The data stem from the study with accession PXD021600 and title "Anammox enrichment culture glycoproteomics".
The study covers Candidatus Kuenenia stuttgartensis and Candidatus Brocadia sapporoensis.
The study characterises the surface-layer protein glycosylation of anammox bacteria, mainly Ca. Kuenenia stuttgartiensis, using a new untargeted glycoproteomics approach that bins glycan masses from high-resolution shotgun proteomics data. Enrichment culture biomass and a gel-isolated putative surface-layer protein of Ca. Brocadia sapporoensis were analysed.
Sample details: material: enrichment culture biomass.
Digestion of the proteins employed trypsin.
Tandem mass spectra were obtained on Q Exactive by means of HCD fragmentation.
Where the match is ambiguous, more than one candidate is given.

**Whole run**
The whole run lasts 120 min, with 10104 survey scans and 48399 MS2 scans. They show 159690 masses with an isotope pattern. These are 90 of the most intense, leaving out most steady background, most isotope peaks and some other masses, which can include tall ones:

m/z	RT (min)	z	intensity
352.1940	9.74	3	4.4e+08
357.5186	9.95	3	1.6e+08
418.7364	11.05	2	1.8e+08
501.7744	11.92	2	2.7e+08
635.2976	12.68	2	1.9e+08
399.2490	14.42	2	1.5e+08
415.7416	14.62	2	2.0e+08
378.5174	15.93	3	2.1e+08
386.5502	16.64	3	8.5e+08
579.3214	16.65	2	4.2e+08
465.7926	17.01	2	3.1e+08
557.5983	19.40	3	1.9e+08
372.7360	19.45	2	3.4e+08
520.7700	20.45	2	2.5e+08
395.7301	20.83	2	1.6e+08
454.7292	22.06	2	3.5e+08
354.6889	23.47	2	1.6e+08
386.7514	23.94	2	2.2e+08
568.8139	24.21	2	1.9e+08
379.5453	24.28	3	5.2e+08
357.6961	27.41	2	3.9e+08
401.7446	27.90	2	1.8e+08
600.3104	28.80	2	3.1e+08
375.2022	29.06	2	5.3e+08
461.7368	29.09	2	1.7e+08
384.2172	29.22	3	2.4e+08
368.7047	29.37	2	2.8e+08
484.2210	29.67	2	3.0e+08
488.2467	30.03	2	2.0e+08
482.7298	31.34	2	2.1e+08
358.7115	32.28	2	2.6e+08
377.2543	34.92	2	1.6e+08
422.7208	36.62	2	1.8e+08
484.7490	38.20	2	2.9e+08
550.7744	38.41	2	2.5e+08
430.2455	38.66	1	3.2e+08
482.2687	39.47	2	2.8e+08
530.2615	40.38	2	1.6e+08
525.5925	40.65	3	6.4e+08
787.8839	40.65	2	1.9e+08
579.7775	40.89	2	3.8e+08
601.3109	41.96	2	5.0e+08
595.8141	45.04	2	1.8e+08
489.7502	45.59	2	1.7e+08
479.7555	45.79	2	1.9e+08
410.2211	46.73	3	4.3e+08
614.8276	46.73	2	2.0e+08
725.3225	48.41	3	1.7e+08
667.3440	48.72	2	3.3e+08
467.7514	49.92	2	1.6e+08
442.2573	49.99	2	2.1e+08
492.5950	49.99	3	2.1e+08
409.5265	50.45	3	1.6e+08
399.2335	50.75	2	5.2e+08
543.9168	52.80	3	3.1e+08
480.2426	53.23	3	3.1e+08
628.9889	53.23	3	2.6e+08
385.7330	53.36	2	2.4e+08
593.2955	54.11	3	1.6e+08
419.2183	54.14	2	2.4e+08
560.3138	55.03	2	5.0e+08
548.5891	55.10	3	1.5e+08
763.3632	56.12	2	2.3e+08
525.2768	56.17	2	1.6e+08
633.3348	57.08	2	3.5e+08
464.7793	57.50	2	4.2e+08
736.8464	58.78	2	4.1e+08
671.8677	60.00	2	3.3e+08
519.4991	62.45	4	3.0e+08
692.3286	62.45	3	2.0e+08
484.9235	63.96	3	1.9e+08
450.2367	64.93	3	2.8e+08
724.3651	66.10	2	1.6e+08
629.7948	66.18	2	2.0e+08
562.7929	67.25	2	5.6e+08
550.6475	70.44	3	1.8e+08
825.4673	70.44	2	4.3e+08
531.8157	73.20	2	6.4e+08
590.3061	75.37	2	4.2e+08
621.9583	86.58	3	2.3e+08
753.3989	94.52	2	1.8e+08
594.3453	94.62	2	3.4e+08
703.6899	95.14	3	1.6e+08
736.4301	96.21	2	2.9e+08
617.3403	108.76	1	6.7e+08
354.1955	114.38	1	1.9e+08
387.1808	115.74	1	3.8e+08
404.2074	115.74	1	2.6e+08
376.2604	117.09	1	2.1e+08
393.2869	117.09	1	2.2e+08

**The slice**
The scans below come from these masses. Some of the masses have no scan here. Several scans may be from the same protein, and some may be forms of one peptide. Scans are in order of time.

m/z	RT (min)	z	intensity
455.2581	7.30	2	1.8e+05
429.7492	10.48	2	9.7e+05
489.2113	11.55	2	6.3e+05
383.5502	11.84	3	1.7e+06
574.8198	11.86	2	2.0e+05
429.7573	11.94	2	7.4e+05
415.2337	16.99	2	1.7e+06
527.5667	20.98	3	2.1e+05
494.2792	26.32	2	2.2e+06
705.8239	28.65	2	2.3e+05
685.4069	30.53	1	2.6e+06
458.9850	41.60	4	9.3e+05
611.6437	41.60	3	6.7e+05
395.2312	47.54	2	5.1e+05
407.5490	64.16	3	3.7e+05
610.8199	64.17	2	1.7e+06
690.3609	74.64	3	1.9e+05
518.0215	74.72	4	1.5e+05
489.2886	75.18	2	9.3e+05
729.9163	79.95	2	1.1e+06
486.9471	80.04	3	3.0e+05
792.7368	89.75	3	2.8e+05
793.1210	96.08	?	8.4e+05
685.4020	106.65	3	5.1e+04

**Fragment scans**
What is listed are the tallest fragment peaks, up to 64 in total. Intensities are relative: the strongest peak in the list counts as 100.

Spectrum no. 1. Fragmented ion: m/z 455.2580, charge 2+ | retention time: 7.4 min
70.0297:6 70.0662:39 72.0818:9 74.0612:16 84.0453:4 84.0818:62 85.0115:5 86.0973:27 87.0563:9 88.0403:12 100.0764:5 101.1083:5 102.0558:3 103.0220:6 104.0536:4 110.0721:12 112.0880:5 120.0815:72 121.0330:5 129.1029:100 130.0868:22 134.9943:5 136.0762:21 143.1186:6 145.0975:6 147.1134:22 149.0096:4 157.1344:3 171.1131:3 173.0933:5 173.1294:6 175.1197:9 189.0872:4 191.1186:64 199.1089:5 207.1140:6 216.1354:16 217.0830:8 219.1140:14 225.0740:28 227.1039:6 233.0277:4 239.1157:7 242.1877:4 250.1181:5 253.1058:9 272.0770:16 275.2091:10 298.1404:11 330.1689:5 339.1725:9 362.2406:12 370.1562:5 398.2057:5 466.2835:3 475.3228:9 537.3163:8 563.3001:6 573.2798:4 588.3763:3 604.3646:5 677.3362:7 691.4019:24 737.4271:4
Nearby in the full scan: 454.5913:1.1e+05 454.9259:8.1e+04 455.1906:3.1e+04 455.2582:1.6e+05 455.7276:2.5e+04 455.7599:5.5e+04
Interpreted peaks: {"84.05": "imm. E-18", "84.08": "imm. K-17", "86.10": "imm. L/I", "101.11": "imm. K", "102.06": "imm. E", "120.08": "imm. F", "129.10": "y1-18", "130.09": "y1-17", "147.11": "y1", "191.12": "a2", "219.11": "b2", "275.21": "y2", "330.17": "int(SEI)", "362.24": "y3", "475.32": "y4", "604.36": "y5", "691.40": "y6"}
Suggested sequence: AFSEISKK (99%)
Source protein: Iron-sulfur cluster carrier protein (parA_4, A0A2C9CGY8, Kuenenia stuttgartiensis)

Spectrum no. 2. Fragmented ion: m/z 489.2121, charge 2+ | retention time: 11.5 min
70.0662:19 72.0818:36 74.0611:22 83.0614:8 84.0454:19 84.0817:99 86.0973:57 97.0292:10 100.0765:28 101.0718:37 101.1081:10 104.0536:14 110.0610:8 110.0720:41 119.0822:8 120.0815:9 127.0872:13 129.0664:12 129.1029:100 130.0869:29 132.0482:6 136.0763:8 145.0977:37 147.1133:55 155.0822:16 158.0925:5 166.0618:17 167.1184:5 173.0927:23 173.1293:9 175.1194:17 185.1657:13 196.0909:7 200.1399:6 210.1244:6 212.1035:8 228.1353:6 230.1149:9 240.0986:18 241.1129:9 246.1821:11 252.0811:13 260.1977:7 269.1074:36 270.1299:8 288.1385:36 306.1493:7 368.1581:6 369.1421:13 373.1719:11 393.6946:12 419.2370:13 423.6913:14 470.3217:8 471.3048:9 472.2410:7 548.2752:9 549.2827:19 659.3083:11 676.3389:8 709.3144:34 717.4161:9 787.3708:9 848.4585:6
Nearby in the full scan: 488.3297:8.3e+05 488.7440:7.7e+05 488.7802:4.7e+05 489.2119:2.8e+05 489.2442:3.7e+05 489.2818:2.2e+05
Interpreted peaks: {"72.08": "imm. V", "104.05": "imm. M", "110.07": "imm. H", "158.09": "y1-17", "175.12": "y1", "241.11": "a2", "269.11": "b2", "423.69": "y7(2+)", "549.28": "y5", "709.31": "y6"}
Suggested sequence: MHC(cam)SVMGR (99%)
Source protein: Nitrogen fixation protein NifU (nifU, Q1Q2D7, Kuenenia stuttgartiensis)

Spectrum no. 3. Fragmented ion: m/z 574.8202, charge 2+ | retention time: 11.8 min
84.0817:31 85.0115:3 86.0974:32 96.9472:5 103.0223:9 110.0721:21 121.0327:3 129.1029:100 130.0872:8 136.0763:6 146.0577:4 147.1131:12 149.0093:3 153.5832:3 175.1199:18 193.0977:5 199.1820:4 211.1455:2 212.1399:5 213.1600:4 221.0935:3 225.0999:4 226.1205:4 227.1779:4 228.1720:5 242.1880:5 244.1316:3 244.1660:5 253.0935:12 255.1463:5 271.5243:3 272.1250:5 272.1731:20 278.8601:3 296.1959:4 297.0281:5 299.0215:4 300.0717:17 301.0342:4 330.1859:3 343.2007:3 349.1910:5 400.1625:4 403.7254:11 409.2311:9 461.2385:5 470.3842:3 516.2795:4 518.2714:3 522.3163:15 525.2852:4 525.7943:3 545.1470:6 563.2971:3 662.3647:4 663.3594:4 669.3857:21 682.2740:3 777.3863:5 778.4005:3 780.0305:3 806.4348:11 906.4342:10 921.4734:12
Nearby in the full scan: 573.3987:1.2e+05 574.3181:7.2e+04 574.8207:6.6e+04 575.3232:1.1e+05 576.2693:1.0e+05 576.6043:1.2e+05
Interpreted peaks: {"84.08": "imm. K-17", "86.10": "imm. L/I", "110.07": "imm. H", "175.12": "y1", "211.15": "b2-17", "228.17": "b2", "255.15": "y2-17", "272.17": "y2", "343.20": "b3", "400.16": "int(DHF)", "403.73": "y6(2+)", "409.23": "y3", "461.24": "y7(2+)", "516.28": "y8-18(2+)", "522.32": "y4", "525.29": "y8(2+)", "669.39": "y5", "806.43": "y6", "921.47": "y7"}
Suggested sequence: VKDHFLHPR (99%)
Source protein: Nitrogen fixation protein NifU (nifU, Q1Q2D7, Kuenenia stuttgartiensis)

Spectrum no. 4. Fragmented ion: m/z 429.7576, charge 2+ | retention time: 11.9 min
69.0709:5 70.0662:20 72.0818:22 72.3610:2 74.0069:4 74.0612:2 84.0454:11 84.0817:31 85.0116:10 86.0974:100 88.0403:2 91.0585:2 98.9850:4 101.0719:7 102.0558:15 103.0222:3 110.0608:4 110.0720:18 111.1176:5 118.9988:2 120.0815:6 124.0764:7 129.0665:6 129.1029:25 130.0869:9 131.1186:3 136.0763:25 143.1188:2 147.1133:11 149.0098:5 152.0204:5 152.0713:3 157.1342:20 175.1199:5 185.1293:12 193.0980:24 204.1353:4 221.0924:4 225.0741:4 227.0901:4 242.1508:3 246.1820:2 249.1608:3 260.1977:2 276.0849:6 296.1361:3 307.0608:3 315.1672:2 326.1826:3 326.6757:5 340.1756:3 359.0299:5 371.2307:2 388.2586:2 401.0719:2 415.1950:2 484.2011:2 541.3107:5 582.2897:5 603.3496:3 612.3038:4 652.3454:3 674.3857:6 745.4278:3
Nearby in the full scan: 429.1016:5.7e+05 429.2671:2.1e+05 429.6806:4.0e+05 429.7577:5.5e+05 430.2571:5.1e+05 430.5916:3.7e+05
Interpreted peaks: {"84.05": "imm. Q-17", "84.08": "imm. K-17", "86.10": "imm. L/I", "101.07": "imm. Q", "129.10": "y1-18", "130.09": "y1-17", "147.11": "y1", "157.13": "a2", "185.13": "b2", "260.20": "y2", "371.23": "y3-17", "388.26": "y3", "415.20": "int(ASQQ)", "582.29": "b6-17", "603.35": "y5", "674.39": "y6", "745.43": "y7"}
Suggested sequence: LAASQQLK (90%)
Source protein: Peptide deformylase (Pdf, Q1Q7Q2, Kuenenia stuttgartiensis)

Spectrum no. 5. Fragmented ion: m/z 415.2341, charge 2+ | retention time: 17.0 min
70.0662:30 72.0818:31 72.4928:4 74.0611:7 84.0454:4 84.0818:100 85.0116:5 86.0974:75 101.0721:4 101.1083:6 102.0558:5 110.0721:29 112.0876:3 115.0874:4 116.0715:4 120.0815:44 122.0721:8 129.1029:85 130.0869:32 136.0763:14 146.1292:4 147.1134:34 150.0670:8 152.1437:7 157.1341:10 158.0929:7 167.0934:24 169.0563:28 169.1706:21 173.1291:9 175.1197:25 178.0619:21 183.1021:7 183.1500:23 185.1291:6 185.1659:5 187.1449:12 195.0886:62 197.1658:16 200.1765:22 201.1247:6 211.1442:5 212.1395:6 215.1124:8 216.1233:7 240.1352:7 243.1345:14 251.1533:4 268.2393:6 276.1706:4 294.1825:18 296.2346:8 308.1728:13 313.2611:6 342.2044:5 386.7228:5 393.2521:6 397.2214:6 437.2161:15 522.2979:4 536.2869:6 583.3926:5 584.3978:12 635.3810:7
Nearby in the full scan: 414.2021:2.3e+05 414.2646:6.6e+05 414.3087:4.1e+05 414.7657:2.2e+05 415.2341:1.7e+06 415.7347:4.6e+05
Interpreted peaks: {"72.08": "imm. V", "84.05": "imm. E-18", "84.08": "imm. K-17", "86.10": "imm. L/I", "101.11": "imm. K", "102.06": "imm. E", "110.07": "imm. H", "120.08": "imm. F", "129.10": "y1-18", "130.09": "y1-17", "147.11": "y1", "167.09": "a2", "195.09": "b2", "276.17": "y2-18", "294.18": "y2", "308.17": "b3", "342.20": "int(IEV)", "386.72": "y6(2+)", "393.25": "y3", "437.22": "b4", "522.30": "y4", "536.29": "b5", "635.38": "y5"}
Suggested sequence: GHIEVFK (99%)
Source protein: Iron-sulfur cluster carrier protein (parA_4, A0A2C9CGY8, Kuenenia stuttgartiensis)

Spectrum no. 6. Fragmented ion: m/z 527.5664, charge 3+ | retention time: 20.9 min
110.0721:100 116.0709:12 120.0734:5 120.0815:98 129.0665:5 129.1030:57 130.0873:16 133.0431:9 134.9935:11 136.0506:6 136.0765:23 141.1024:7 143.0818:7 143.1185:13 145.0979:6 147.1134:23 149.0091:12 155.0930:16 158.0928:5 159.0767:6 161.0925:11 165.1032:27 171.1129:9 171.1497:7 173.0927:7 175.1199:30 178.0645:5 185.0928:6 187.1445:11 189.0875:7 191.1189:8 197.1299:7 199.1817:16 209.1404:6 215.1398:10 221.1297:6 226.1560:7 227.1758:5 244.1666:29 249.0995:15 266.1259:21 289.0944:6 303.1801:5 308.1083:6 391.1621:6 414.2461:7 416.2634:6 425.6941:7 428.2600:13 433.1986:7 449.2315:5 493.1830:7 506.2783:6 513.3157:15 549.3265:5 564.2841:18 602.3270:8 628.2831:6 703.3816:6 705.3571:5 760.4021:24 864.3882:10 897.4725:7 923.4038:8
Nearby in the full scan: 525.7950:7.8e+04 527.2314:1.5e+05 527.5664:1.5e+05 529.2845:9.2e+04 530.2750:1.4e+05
Interpreted peaks: {"110.07": "imm. H", "120.08": "imm. F", "133.04": "imm. C(cam)", "158.09": "y1-17", "175.12": "y1", "303.18": "y2", "308.11": "b2", "416.26": "y3", "449.23": "y8(2+)", "602.33": "y5", "628.28": "y11-17(2+)", "703.38": "y6", "760.40": "y7", "897.47": "y8"}
Suggested sequence: FC(cam)QSC(cam)HGTGEIQR picked at isotope +1 (98%)
Source protein: Chaperone protein DnaJ (dnaJ_3, A0A2C9CKF5, Kuenenia stuttgartiensis)

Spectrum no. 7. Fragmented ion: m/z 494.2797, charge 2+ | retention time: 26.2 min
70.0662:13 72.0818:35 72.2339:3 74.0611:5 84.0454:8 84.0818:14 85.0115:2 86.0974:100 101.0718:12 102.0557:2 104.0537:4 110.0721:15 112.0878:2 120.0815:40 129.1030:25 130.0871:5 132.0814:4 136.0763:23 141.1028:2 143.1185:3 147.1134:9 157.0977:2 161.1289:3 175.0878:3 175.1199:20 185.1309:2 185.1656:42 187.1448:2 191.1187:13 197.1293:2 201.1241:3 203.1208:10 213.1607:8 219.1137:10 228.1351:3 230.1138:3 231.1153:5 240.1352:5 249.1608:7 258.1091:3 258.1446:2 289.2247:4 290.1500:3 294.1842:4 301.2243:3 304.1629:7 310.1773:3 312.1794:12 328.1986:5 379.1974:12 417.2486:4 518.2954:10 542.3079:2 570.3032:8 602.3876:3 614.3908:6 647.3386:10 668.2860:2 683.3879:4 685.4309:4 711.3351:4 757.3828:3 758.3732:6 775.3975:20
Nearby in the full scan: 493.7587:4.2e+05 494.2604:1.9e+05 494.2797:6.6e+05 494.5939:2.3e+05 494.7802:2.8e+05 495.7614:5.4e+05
Interpreted peaks: {"72.08": "imm. V", "74.06": "imm. T", "84.05": "imm. E-18", "86.10": "imm. L/I", "101.07": "imm. Q", "102.06": "imm. E", "112.09": "imm. R-17", "175.12": "y1", "185.17": "a2", "213.16": "b2", "228.14": "int(VQ)", "230.11": "int(QE-28)", "258.11": "int(QE)", "304.16": "y2", "379.20": "y6-18(2+)", "417.25": "y3", "518.30": "y4", "647.34": "y5", "757.38": "y6-18", "758.37": "y6-17", "775.40": "y6"}
Suggested sequence: LVQETIER (99%)
Source protein: Nitrogen fixation protein NifU (nifU, Q1Q2D7, Kuenenia stuttgartiensis)

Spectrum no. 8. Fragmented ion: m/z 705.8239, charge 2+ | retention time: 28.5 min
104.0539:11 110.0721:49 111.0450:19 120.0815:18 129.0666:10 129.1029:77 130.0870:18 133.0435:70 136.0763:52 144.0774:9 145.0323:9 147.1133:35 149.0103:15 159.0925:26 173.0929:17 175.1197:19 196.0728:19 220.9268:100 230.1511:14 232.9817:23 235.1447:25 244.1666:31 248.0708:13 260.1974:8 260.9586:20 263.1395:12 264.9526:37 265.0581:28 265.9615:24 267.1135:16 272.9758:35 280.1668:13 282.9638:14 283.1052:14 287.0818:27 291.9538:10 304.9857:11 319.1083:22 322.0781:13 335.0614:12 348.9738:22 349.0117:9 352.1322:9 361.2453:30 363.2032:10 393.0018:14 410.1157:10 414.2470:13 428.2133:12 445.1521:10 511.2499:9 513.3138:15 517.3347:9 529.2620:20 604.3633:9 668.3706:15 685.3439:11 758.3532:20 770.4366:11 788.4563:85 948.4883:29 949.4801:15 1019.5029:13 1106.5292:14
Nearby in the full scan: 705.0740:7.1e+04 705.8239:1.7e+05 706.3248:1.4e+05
Interpreted peaks: {"129.10": "y1-18", "130.09": "y1-17", "133.04": "imm. C(cam)", "147.11": "y1", "260.20": "y2", "287.08": "b3-18", "319.11": "int(C(cam)SA)", "361.25": "y3", "428.21": "int(PSSGV)", "445.15": "b5-18", "517.33": "y5", "529.26": "int(PSSGVT)", "604.36": "y6", "770.44": "y8-18", "788.46": "y8", "948.49": "y9", "1019.50": "y10", "1106.53": "y11"}
Suggested sequence: GSC(cam)SAC(cam)PSSGVTLK (99%)
Source protein: Nitrogen fixation protein NifU (nifU, Q1Q2D7, Kuenenia stuttgartiensis)

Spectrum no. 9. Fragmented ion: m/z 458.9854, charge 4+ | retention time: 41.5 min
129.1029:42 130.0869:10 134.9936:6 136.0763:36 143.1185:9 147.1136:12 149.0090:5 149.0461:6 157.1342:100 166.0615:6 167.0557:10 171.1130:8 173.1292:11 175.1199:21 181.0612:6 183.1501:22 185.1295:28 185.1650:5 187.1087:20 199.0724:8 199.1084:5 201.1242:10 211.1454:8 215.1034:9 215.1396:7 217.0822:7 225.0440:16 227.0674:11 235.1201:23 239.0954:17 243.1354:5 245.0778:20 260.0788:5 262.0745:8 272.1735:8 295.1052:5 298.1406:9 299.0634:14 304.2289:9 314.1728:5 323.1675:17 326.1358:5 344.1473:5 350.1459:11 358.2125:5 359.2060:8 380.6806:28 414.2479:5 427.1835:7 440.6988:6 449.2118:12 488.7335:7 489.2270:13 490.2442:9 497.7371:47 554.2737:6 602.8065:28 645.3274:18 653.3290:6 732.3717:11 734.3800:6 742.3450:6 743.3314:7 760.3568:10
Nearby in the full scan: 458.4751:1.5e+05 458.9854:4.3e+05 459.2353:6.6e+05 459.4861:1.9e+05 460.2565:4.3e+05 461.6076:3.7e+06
Interpreted peaks: {"157.13": "a2", "171.11": "int(TP-28)", "173.13": "int(VT-28)", "175.12": "y1", "183.15": "int(PL-28)", "185.13": "b2", "187.11": "int(DV-28)", "199.11": "int(TP)", "201.12": "int(VT)", "211.15": "int(PL)", "215.10": "int(DV)", "215.14": "int(IE-28)", "217.08": "int(ED-28)", "227.07": "int(ED-18)", "235.12": "int(PH)", "243.14": "int(IE)", "245.08": "int(ED)", "272.17": "y2", "314.17": "b3", "323.17": "y5(2+)", "326.14": "int(EDV-18)", "344.15": "int(EDV)", "350.15": "int(PHN(deam))", "380.68": "y6(2+)", "440.70": "y7-17(2+)", "449.21": "y7(2+)", "489.23": "y8-17(2+)", "497.74": "y8(2+)", "602.81": "y10(2+)", "645.33": "y5", "653.33": "y11(2+)", "743.33": "y6-17", "760.36": "y6"}
Suggested sequence: AIEDVTPLPHN(deam)GC(cam)RPR (99%)
Source protein: Small ribosomal subunit protein uS11 (rpsK, Q1Q170, Kuenenia stuttgartiensis)

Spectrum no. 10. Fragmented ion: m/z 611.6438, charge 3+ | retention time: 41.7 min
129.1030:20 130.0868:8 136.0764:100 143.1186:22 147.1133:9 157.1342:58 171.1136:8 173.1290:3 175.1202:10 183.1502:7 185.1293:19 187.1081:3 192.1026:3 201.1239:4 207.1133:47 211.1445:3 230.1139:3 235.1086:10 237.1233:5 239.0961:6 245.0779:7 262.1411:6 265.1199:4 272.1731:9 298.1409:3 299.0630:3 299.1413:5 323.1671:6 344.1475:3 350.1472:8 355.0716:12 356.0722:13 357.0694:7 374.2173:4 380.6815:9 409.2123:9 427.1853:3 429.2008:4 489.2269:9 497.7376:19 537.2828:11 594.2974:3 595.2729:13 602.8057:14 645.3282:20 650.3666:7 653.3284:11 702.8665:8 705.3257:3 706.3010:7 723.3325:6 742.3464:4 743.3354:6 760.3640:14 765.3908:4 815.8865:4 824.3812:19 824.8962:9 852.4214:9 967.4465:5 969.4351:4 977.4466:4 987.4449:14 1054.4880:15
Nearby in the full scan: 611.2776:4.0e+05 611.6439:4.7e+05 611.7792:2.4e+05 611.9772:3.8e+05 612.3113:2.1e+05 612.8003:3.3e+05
The same neutral mass as scan 9, at another charge and at about the same time. Recurring here: that scan's y2, y5, y5(2+), y6, y6(2+), y8(2+), y10(2+) and y11(2+).
Interpreted peaks: {"157.13": "a2", "175.12": "y1", "185.13": "b2", "272.17": "y2", "323.17": "y5(2+)", "344.15": "int(EDV)", "350.15": "int(PHN(deam))", "380.68": "y6(2+)", "429.20": "b4", "489.23": "y8-17(2+)", "497.74": "y8(2+)", "537.28": "b10(2+)", "594.30": "y10-17(2+)", "602.81": "y10(2+)", "645.33": "y5", "653.33": "y11(2+)", "702.87": "y12(2+)", "743.34": "y6-17", "760.36": "y6", "815.89": "y14-18(2+)", "824.90": "y14(2+)", "977.45": "y8-17"}
Suggested sequence: AIEDVTPLPHN(deam)GC(cam)RPR (99%)
Source protein: Small ribosomal subunit protein uS11 (rpsK, Q1Q170, Kuenenia stuttgartiensis)

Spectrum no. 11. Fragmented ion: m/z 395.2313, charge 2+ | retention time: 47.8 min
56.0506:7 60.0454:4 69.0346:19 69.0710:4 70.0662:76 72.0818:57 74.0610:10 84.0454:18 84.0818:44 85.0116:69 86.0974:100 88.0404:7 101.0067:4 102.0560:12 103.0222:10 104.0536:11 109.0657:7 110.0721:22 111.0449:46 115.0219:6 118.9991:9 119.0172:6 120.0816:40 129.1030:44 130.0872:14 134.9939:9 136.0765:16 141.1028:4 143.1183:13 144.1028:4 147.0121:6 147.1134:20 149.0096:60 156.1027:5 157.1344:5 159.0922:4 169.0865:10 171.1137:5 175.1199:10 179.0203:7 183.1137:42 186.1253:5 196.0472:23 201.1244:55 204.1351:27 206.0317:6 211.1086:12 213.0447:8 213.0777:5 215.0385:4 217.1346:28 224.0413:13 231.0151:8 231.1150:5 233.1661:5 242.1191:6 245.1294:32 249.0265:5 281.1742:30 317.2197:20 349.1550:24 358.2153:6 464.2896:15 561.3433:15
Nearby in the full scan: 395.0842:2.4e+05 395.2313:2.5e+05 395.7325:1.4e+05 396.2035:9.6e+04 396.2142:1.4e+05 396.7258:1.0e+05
Interpreted peaks: {"70.07": "imm. P", "72.08": "imm. V", "84.05": "imm. E-18", "84.08": "imm. K-17", "86.10": "imm. L/I", "102.06": "a1", "120.08": "imm. F", "129.10": "y1-18", "130.09": "y1-17", "143.12": "int(LG-28)", "147.11": "y1", "171.11": "int(LG)", "186.13": "y2-18", "201.12": "a2", "204.14": "y2", "211.11": "b2-18", "217.13": "int(PF-28)", "245.13": "int(PF)", "281.17": "y5(2+)", "317.22": "y3", "358.22": "int(PFL)", "464.29": "y4", "561.34": "y5"}
Suggested sequence: EVPFLGK (90%)
Source protein: Iron-sulfur cluster carrier protein (parA_4, A0A2C9CGY8, Kuenenia stuttgartiensis)

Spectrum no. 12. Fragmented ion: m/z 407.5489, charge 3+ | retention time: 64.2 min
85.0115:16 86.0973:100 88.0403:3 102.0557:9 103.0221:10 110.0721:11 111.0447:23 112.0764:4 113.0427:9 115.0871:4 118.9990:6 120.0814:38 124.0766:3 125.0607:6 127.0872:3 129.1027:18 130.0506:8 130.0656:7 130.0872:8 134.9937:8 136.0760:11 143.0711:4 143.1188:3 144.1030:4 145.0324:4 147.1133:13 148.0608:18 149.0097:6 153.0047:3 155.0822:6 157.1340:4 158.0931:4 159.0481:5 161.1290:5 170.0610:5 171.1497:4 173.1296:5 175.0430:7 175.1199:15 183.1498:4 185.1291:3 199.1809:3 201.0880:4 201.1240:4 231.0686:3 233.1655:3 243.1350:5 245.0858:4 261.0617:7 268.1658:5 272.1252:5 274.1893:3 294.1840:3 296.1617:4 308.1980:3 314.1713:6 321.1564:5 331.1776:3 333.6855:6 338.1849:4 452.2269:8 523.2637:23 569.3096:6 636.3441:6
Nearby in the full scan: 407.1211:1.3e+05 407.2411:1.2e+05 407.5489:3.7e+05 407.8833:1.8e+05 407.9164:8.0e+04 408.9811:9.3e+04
Interpreted peaks: {"86.10": "imm. L/I", "102.06": "a1", "136.08": "imm. Y", "158.09": "y1-17", "175.12": "y1", "201.09": "b2", "272.13": "int(EAA)", "296.16": "b3-18", "314.17": "b3", "321.16": "y2-17", "338.18": "y2", "452.23": "y3", "523.26": "y4", "636.34": "y5"}
Suggested sequence: EALEAAIANYR (99%)
Source protein: Nitrogen fixation protein NifU (nifU, Q1Q2D7, Kuenenia stuttgartiensis)

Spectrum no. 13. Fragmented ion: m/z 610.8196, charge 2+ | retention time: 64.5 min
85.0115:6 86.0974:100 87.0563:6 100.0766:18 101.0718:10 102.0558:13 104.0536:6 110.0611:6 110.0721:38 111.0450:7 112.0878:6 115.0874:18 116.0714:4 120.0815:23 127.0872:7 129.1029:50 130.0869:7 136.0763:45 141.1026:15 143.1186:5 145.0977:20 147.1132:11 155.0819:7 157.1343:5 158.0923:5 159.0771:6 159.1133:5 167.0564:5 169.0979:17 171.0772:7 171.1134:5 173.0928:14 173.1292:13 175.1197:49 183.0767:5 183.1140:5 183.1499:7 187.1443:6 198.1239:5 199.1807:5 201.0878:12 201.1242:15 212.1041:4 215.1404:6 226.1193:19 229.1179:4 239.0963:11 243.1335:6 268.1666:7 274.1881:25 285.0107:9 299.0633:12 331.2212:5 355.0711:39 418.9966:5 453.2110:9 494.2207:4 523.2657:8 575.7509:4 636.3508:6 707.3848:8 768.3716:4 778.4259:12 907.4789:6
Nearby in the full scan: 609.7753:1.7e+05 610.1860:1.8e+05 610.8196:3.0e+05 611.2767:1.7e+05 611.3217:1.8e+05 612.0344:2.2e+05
Same neutral mass as scan 12, at another charge and at about the same time. The peaks in common include scan 12's b2, y1, y4 and y5.
Interpreted peaks: {"86.10": "imm. L/I", "87.06": "imm. N", "102.06": "a1", "112.09": "imm. R-17", "136.08": "imm. Y", "158.09": "y1-17", "173.09": "a2", "175.12": "y1", "183.08": "b2-18", "201.09": "b2", "523.27": "y4", "636.35": "y5", "707.38": "y6", "778.43": "y7", "907.48": "y8"}
Suggested sequence: EALEAAIANYR (99%)
Source protein: Nitrogen fixation protein NifU (nifU, Q1Q2D7, Kuenenia stuttgartiensis)

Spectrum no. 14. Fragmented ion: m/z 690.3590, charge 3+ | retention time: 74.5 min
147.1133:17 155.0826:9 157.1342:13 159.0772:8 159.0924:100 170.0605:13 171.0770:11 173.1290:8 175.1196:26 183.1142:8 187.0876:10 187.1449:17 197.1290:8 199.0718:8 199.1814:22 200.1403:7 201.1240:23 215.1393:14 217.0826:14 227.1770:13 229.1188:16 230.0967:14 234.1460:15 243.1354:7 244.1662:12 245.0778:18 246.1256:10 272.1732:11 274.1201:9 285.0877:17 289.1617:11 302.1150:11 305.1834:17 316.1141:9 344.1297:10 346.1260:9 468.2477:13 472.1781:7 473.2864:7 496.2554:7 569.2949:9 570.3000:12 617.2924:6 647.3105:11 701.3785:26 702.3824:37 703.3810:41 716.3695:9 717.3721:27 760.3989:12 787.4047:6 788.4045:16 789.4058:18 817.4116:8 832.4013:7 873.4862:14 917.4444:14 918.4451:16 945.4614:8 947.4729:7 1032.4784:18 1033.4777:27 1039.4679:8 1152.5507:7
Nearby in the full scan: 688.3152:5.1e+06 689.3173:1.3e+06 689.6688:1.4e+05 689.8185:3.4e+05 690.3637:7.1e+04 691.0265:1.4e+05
Interpreted peaks: {"175.12": "y1", "647.31": "y5", "716.37": "b6-18", "760.40": "y6", "787.40": "b7-18", "873.49": "y7"}
Suggested sequence: FKEISEAYEVLIDDNKR (85%)
Source protein: Chaperone protein DnaJ (dnaJ_3, A0A2C9CKF5, Kuenenia stuttgartiensis)

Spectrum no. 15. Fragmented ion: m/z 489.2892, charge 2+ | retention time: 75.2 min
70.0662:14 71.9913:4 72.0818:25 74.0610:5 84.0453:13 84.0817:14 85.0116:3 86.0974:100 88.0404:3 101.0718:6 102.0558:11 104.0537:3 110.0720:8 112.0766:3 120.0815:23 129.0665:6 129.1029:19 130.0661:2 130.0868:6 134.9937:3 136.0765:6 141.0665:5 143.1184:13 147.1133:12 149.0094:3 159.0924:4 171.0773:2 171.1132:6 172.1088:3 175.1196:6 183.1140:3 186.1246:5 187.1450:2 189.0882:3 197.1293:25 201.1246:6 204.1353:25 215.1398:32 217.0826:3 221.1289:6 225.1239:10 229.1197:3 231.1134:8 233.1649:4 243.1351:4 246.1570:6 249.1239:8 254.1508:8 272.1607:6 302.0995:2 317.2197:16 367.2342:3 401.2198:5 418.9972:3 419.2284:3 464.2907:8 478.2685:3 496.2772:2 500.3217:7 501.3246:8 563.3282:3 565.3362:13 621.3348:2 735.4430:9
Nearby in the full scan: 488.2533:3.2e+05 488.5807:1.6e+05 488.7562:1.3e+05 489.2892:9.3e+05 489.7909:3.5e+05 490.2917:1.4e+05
Interpreted peaks: {"74.06": "imm. T", "84.05": "imm. E-18", "84.08": "imm. K-17", "86.10": "imm. L/I", "102.06": "a1", "120.08": "imm. F", "129.10": "y1-18", "130.09": "y1-17", "143.12": "int(LG-28)", "147.11": "y1", "171.11": "int(LG)", "186.12": "y2-18", "204.14": "y2", "215.14": "a2", "221.13": "int(TF-28)", "225.12": "b2-18", "231.11": "int(TF-18)", "243.14": "b2", "249.12": "int(TF)", "272.16": "a3", "317.22": "y3", "419.23": "int(GLTF)", "464.29": "y4", "496.28": "b5-18", "565.34": "y5", "735.44": "y7"}
Suggested sequence: ELGLTFLGK (99%)
Source protein: Iron-sulfur cluster carrier protein (parA_4, A0A2C9CGY8, Kuenenia stuttgartiensis)

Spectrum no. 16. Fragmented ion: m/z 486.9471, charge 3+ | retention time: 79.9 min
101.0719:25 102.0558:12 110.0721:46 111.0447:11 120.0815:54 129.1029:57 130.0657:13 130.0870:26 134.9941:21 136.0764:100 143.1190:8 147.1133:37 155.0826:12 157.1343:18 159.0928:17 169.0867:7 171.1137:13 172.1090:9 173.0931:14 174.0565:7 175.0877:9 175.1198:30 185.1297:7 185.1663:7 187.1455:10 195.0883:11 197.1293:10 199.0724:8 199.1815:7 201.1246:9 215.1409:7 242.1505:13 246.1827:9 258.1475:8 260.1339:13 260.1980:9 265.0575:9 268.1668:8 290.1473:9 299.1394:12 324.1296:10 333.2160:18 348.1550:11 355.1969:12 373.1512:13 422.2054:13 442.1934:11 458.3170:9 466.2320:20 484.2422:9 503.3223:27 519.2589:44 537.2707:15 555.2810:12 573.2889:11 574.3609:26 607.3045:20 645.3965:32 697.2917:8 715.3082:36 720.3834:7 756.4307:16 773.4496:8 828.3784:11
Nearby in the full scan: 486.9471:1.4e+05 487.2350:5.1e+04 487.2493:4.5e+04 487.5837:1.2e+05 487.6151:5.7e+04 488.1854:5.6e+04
Interpreted peaks: {"101.07": "imm. Q", "102.06": "a1", "129.10": "y1-18", "130.09": "y1-17", "147.11": "y1", "199.07": "b2-18", "215.14": "y4-17(2+)", "242.15": "int(AGL)", "246.18": "y2", "258.15": "int(GLS)", "333.22": "y3", "484.24": "b5-18", "503.32": "y5", "555.28": "b6-18", "573.29": "b6", "574.36": "y6", "645.40": "y7", "756.43": "y8-17", "773.45": "y8"}
Suggested sequence: ESAITALQAAGLSVK (99%)
Source protein: Small ribosomal subunit protein uS11 (rpsK, Q1Q170, Kuenenia stuttgartiensis)

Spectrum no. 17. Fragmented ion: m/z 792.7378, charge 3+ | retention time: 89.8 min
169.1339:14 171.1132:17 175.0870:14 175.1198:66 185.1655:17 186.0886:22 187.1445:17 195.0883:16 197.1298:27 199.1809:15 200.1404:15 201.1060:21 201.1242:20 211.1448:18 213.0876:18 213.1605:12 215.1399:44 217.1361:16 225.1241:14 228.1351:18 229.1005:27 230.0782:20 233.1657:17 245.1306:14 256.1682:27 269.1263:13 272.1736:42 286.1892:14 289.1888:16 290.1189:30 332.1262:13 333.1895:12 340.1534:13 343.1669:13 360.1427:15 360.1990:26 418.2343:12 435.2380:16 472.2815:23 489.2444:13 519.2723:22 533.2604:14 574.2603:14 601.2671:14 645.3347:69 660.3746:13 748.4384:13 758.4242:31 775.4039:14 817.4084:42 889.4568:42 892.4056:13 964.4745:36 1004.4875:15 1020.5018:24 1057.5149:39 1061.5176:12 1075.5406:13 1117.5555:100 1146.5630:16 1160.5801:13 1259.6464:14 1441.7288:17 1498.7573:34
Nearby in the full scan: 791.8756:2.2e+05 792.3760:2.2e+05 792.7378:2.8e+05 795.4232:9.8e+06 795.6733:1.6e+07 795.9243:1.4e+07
Interpreted peaks: {"175.12": "y1", "228.14": "int(GVA)", "256.17": "b3", "269.13": "int(GPN)", "360.14": "int(PMM)", "360.20": "y3", "489.24": "y4", "645.33": "y6", "758.42": "y7", "889.46": "y8", "1020.50": "y9", "1117.56": "y10", "1146.56": "b12", "1259.65": "b13", "1441.73": "y13", "1498.76": "y14"}
Suggested sequence: VGVADADIHGPNIPMMLGVEGQR (99%)
Source protein: Iron-sulfur cluster carrier protein (parA_4, A0A2C9CGY8, Kuenenia stuttgartiensis)

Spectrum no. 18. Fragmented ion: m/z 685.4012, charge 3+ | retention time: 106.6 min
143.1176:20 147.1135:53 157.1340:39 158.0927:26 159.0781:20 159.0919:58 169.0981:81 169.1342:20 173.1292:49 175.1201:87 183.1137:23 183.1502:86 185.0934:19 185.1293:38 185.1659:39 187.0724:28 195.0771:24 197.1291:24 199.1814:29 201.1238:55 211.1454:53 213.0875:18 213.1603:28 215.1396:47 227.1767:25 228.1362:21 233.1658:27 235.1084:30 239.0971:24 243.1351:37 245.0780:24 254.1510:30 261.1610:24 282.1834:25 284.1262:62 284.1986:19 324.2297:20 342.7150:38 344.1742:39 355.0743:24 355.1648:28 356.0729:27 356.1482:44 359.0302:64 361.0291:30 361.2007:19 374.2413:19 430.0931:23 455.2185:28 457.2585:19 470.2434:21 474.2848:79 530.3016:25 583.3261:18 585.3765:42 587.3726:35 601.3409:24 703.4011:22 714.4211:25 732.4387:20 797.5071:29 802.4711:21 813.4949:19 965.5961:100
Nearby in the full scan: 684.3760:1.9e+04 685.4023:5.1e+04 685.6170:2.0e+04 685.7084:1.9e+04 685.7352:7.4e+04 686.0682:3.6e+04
Interpreted peaks: {"157.13": "a2", "158.09": "y1-17", "159.09": "imm. W", "175.12": "y1", "185.13": "b2", "254.15": "b3-18", "282.18": "int(PAL)", "284.13": "int(DPA)", "324.23": "int(LPI)", "342.72": "y5(2+)", "344.17": "y2-17", "361.20": "y2", "455.22": "int(IEDP)", "457.26": "y3-17", "474.28": "y3", "587.37": "y4", "601.34": "b6-18", "714.42": "b7-18", "732.44": "b7", "797.51": "y6", "965.60": "y8"}
Suggested sequence: IASLSFLIEDPALPIIWR (90%)
Source protein: Iron-sulfur cluster carrier protein (parA_4, A0A2C9CGY8, Kuenenia stuttgartiensis)

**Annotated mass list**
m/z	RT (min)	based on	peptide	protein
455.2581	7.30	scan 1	AFSEISKK	Iron-sulfur cluster carrier protein (A0A2C9CGY8)
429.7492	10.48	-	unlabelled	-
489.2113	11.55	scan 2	MHC(cam)SVMGR	nifU
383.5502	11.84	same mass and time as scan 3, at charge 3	VKDHFLHPR	nifU
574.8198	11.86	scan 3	VKDHFLHPR	nifU
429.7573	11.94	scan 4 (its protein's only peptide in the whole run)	LAASQQLK	Pdf (rests on one peptide)
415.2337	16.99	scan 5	GHIEVFK	Iron-sulfur cluster carrier protein (A0A2C9CGY8)
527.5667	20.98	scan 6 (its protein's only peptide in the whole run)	FC(cam)QSC(cam)HGTGEIQR picked at isotope +1	Chaperone protein DnaJ (A0A2C9CKF5) (rests on one peptide)
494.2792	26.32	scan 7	LVQETIER	nifU
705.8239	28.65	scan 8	GSC(cam)SAC(cam)PSSGVTLK	nifU
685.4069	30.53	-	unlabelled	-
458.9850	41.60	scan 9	AIEDVTPLPHN(deam)GC(cam)RPR	rpsK
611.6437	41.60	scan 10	AIEDVTPLPHN(deam)GC(cam)RPR	rpsK
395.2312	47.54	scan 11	EVPFLGK	Iron-sulfur cluster carrier protein (A0A2C9CGY8)
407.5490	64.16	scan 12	EALEAAIANYR	nifU
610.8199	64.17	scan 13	EALEAAIANYR	nifU
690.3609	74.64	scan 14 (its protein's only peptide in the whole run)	FKEISEAYEVLIDDNKR	Chaperone protein DnaJ (A0A2C9CKF5) (rests on one peptide)
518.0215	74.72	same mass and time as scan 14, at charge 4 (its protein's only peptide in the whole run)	FKEISEAYEVLIDDNKR	Chaperone protein DnaJ (A0A2C9CKF5) (rests on one peptide)
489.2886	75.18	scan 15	ELGLTFLGK	Iron-sulfur cluster carrier protein (A0A2C9CGY8)
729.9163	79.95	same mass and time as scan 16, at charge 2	ESAITALQAAGLSVK	rpsK
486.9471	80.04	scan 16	ESAITALQAAGLSVK	rpsK
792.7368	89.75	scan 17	VGVADADIHGPNIPMMLGVEGQR	Iron-sulfur cluster carrier protein (A0A2C9CGY8)
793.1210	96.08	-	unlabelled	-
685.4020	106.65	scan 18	IASLSFLIEDPALPIIWR	Iron-sulfur cluster carrier protein (A0A2C9CGY8)

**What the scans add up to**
- Scans 1, 5, 11, 15, 17 and 18: 6 peptides of Iron-sulfur cluster carrier protein (parA_4, A0A2C9CGY8, Kuenenia stuttgartiensis). These scans cover residues 71-93, 112-129, 222-228, 238-246, 275-282 and 302-308 of its 317 residues.
- Scans 2, 3, 7, 8, 12 and 13: 5 peptides of Nitrogen fixation protein NifU (nifU, Q1Q2D7, Kuenenia stuttgartiensis). These scans cover residues 8-16, 103-121, 213-220 and 249-262 of its 284 residues.
- Scans 6 and 14: 2 peptides of Chaperone protein DnaJ (dnaJ_3, A0A2C9CKF5, Kuenenia stuttgartiensis). These scans cover residues 49-65 and 207-219 of its 363 residues.
- Scans 9, 10 and 16: 2 peptides of Small ribosomal subunit protein uS11 (rpsK, Q1Q170, Kuenenia stuttgartiensis). These scans cover residues 90-120 of its 125 residues.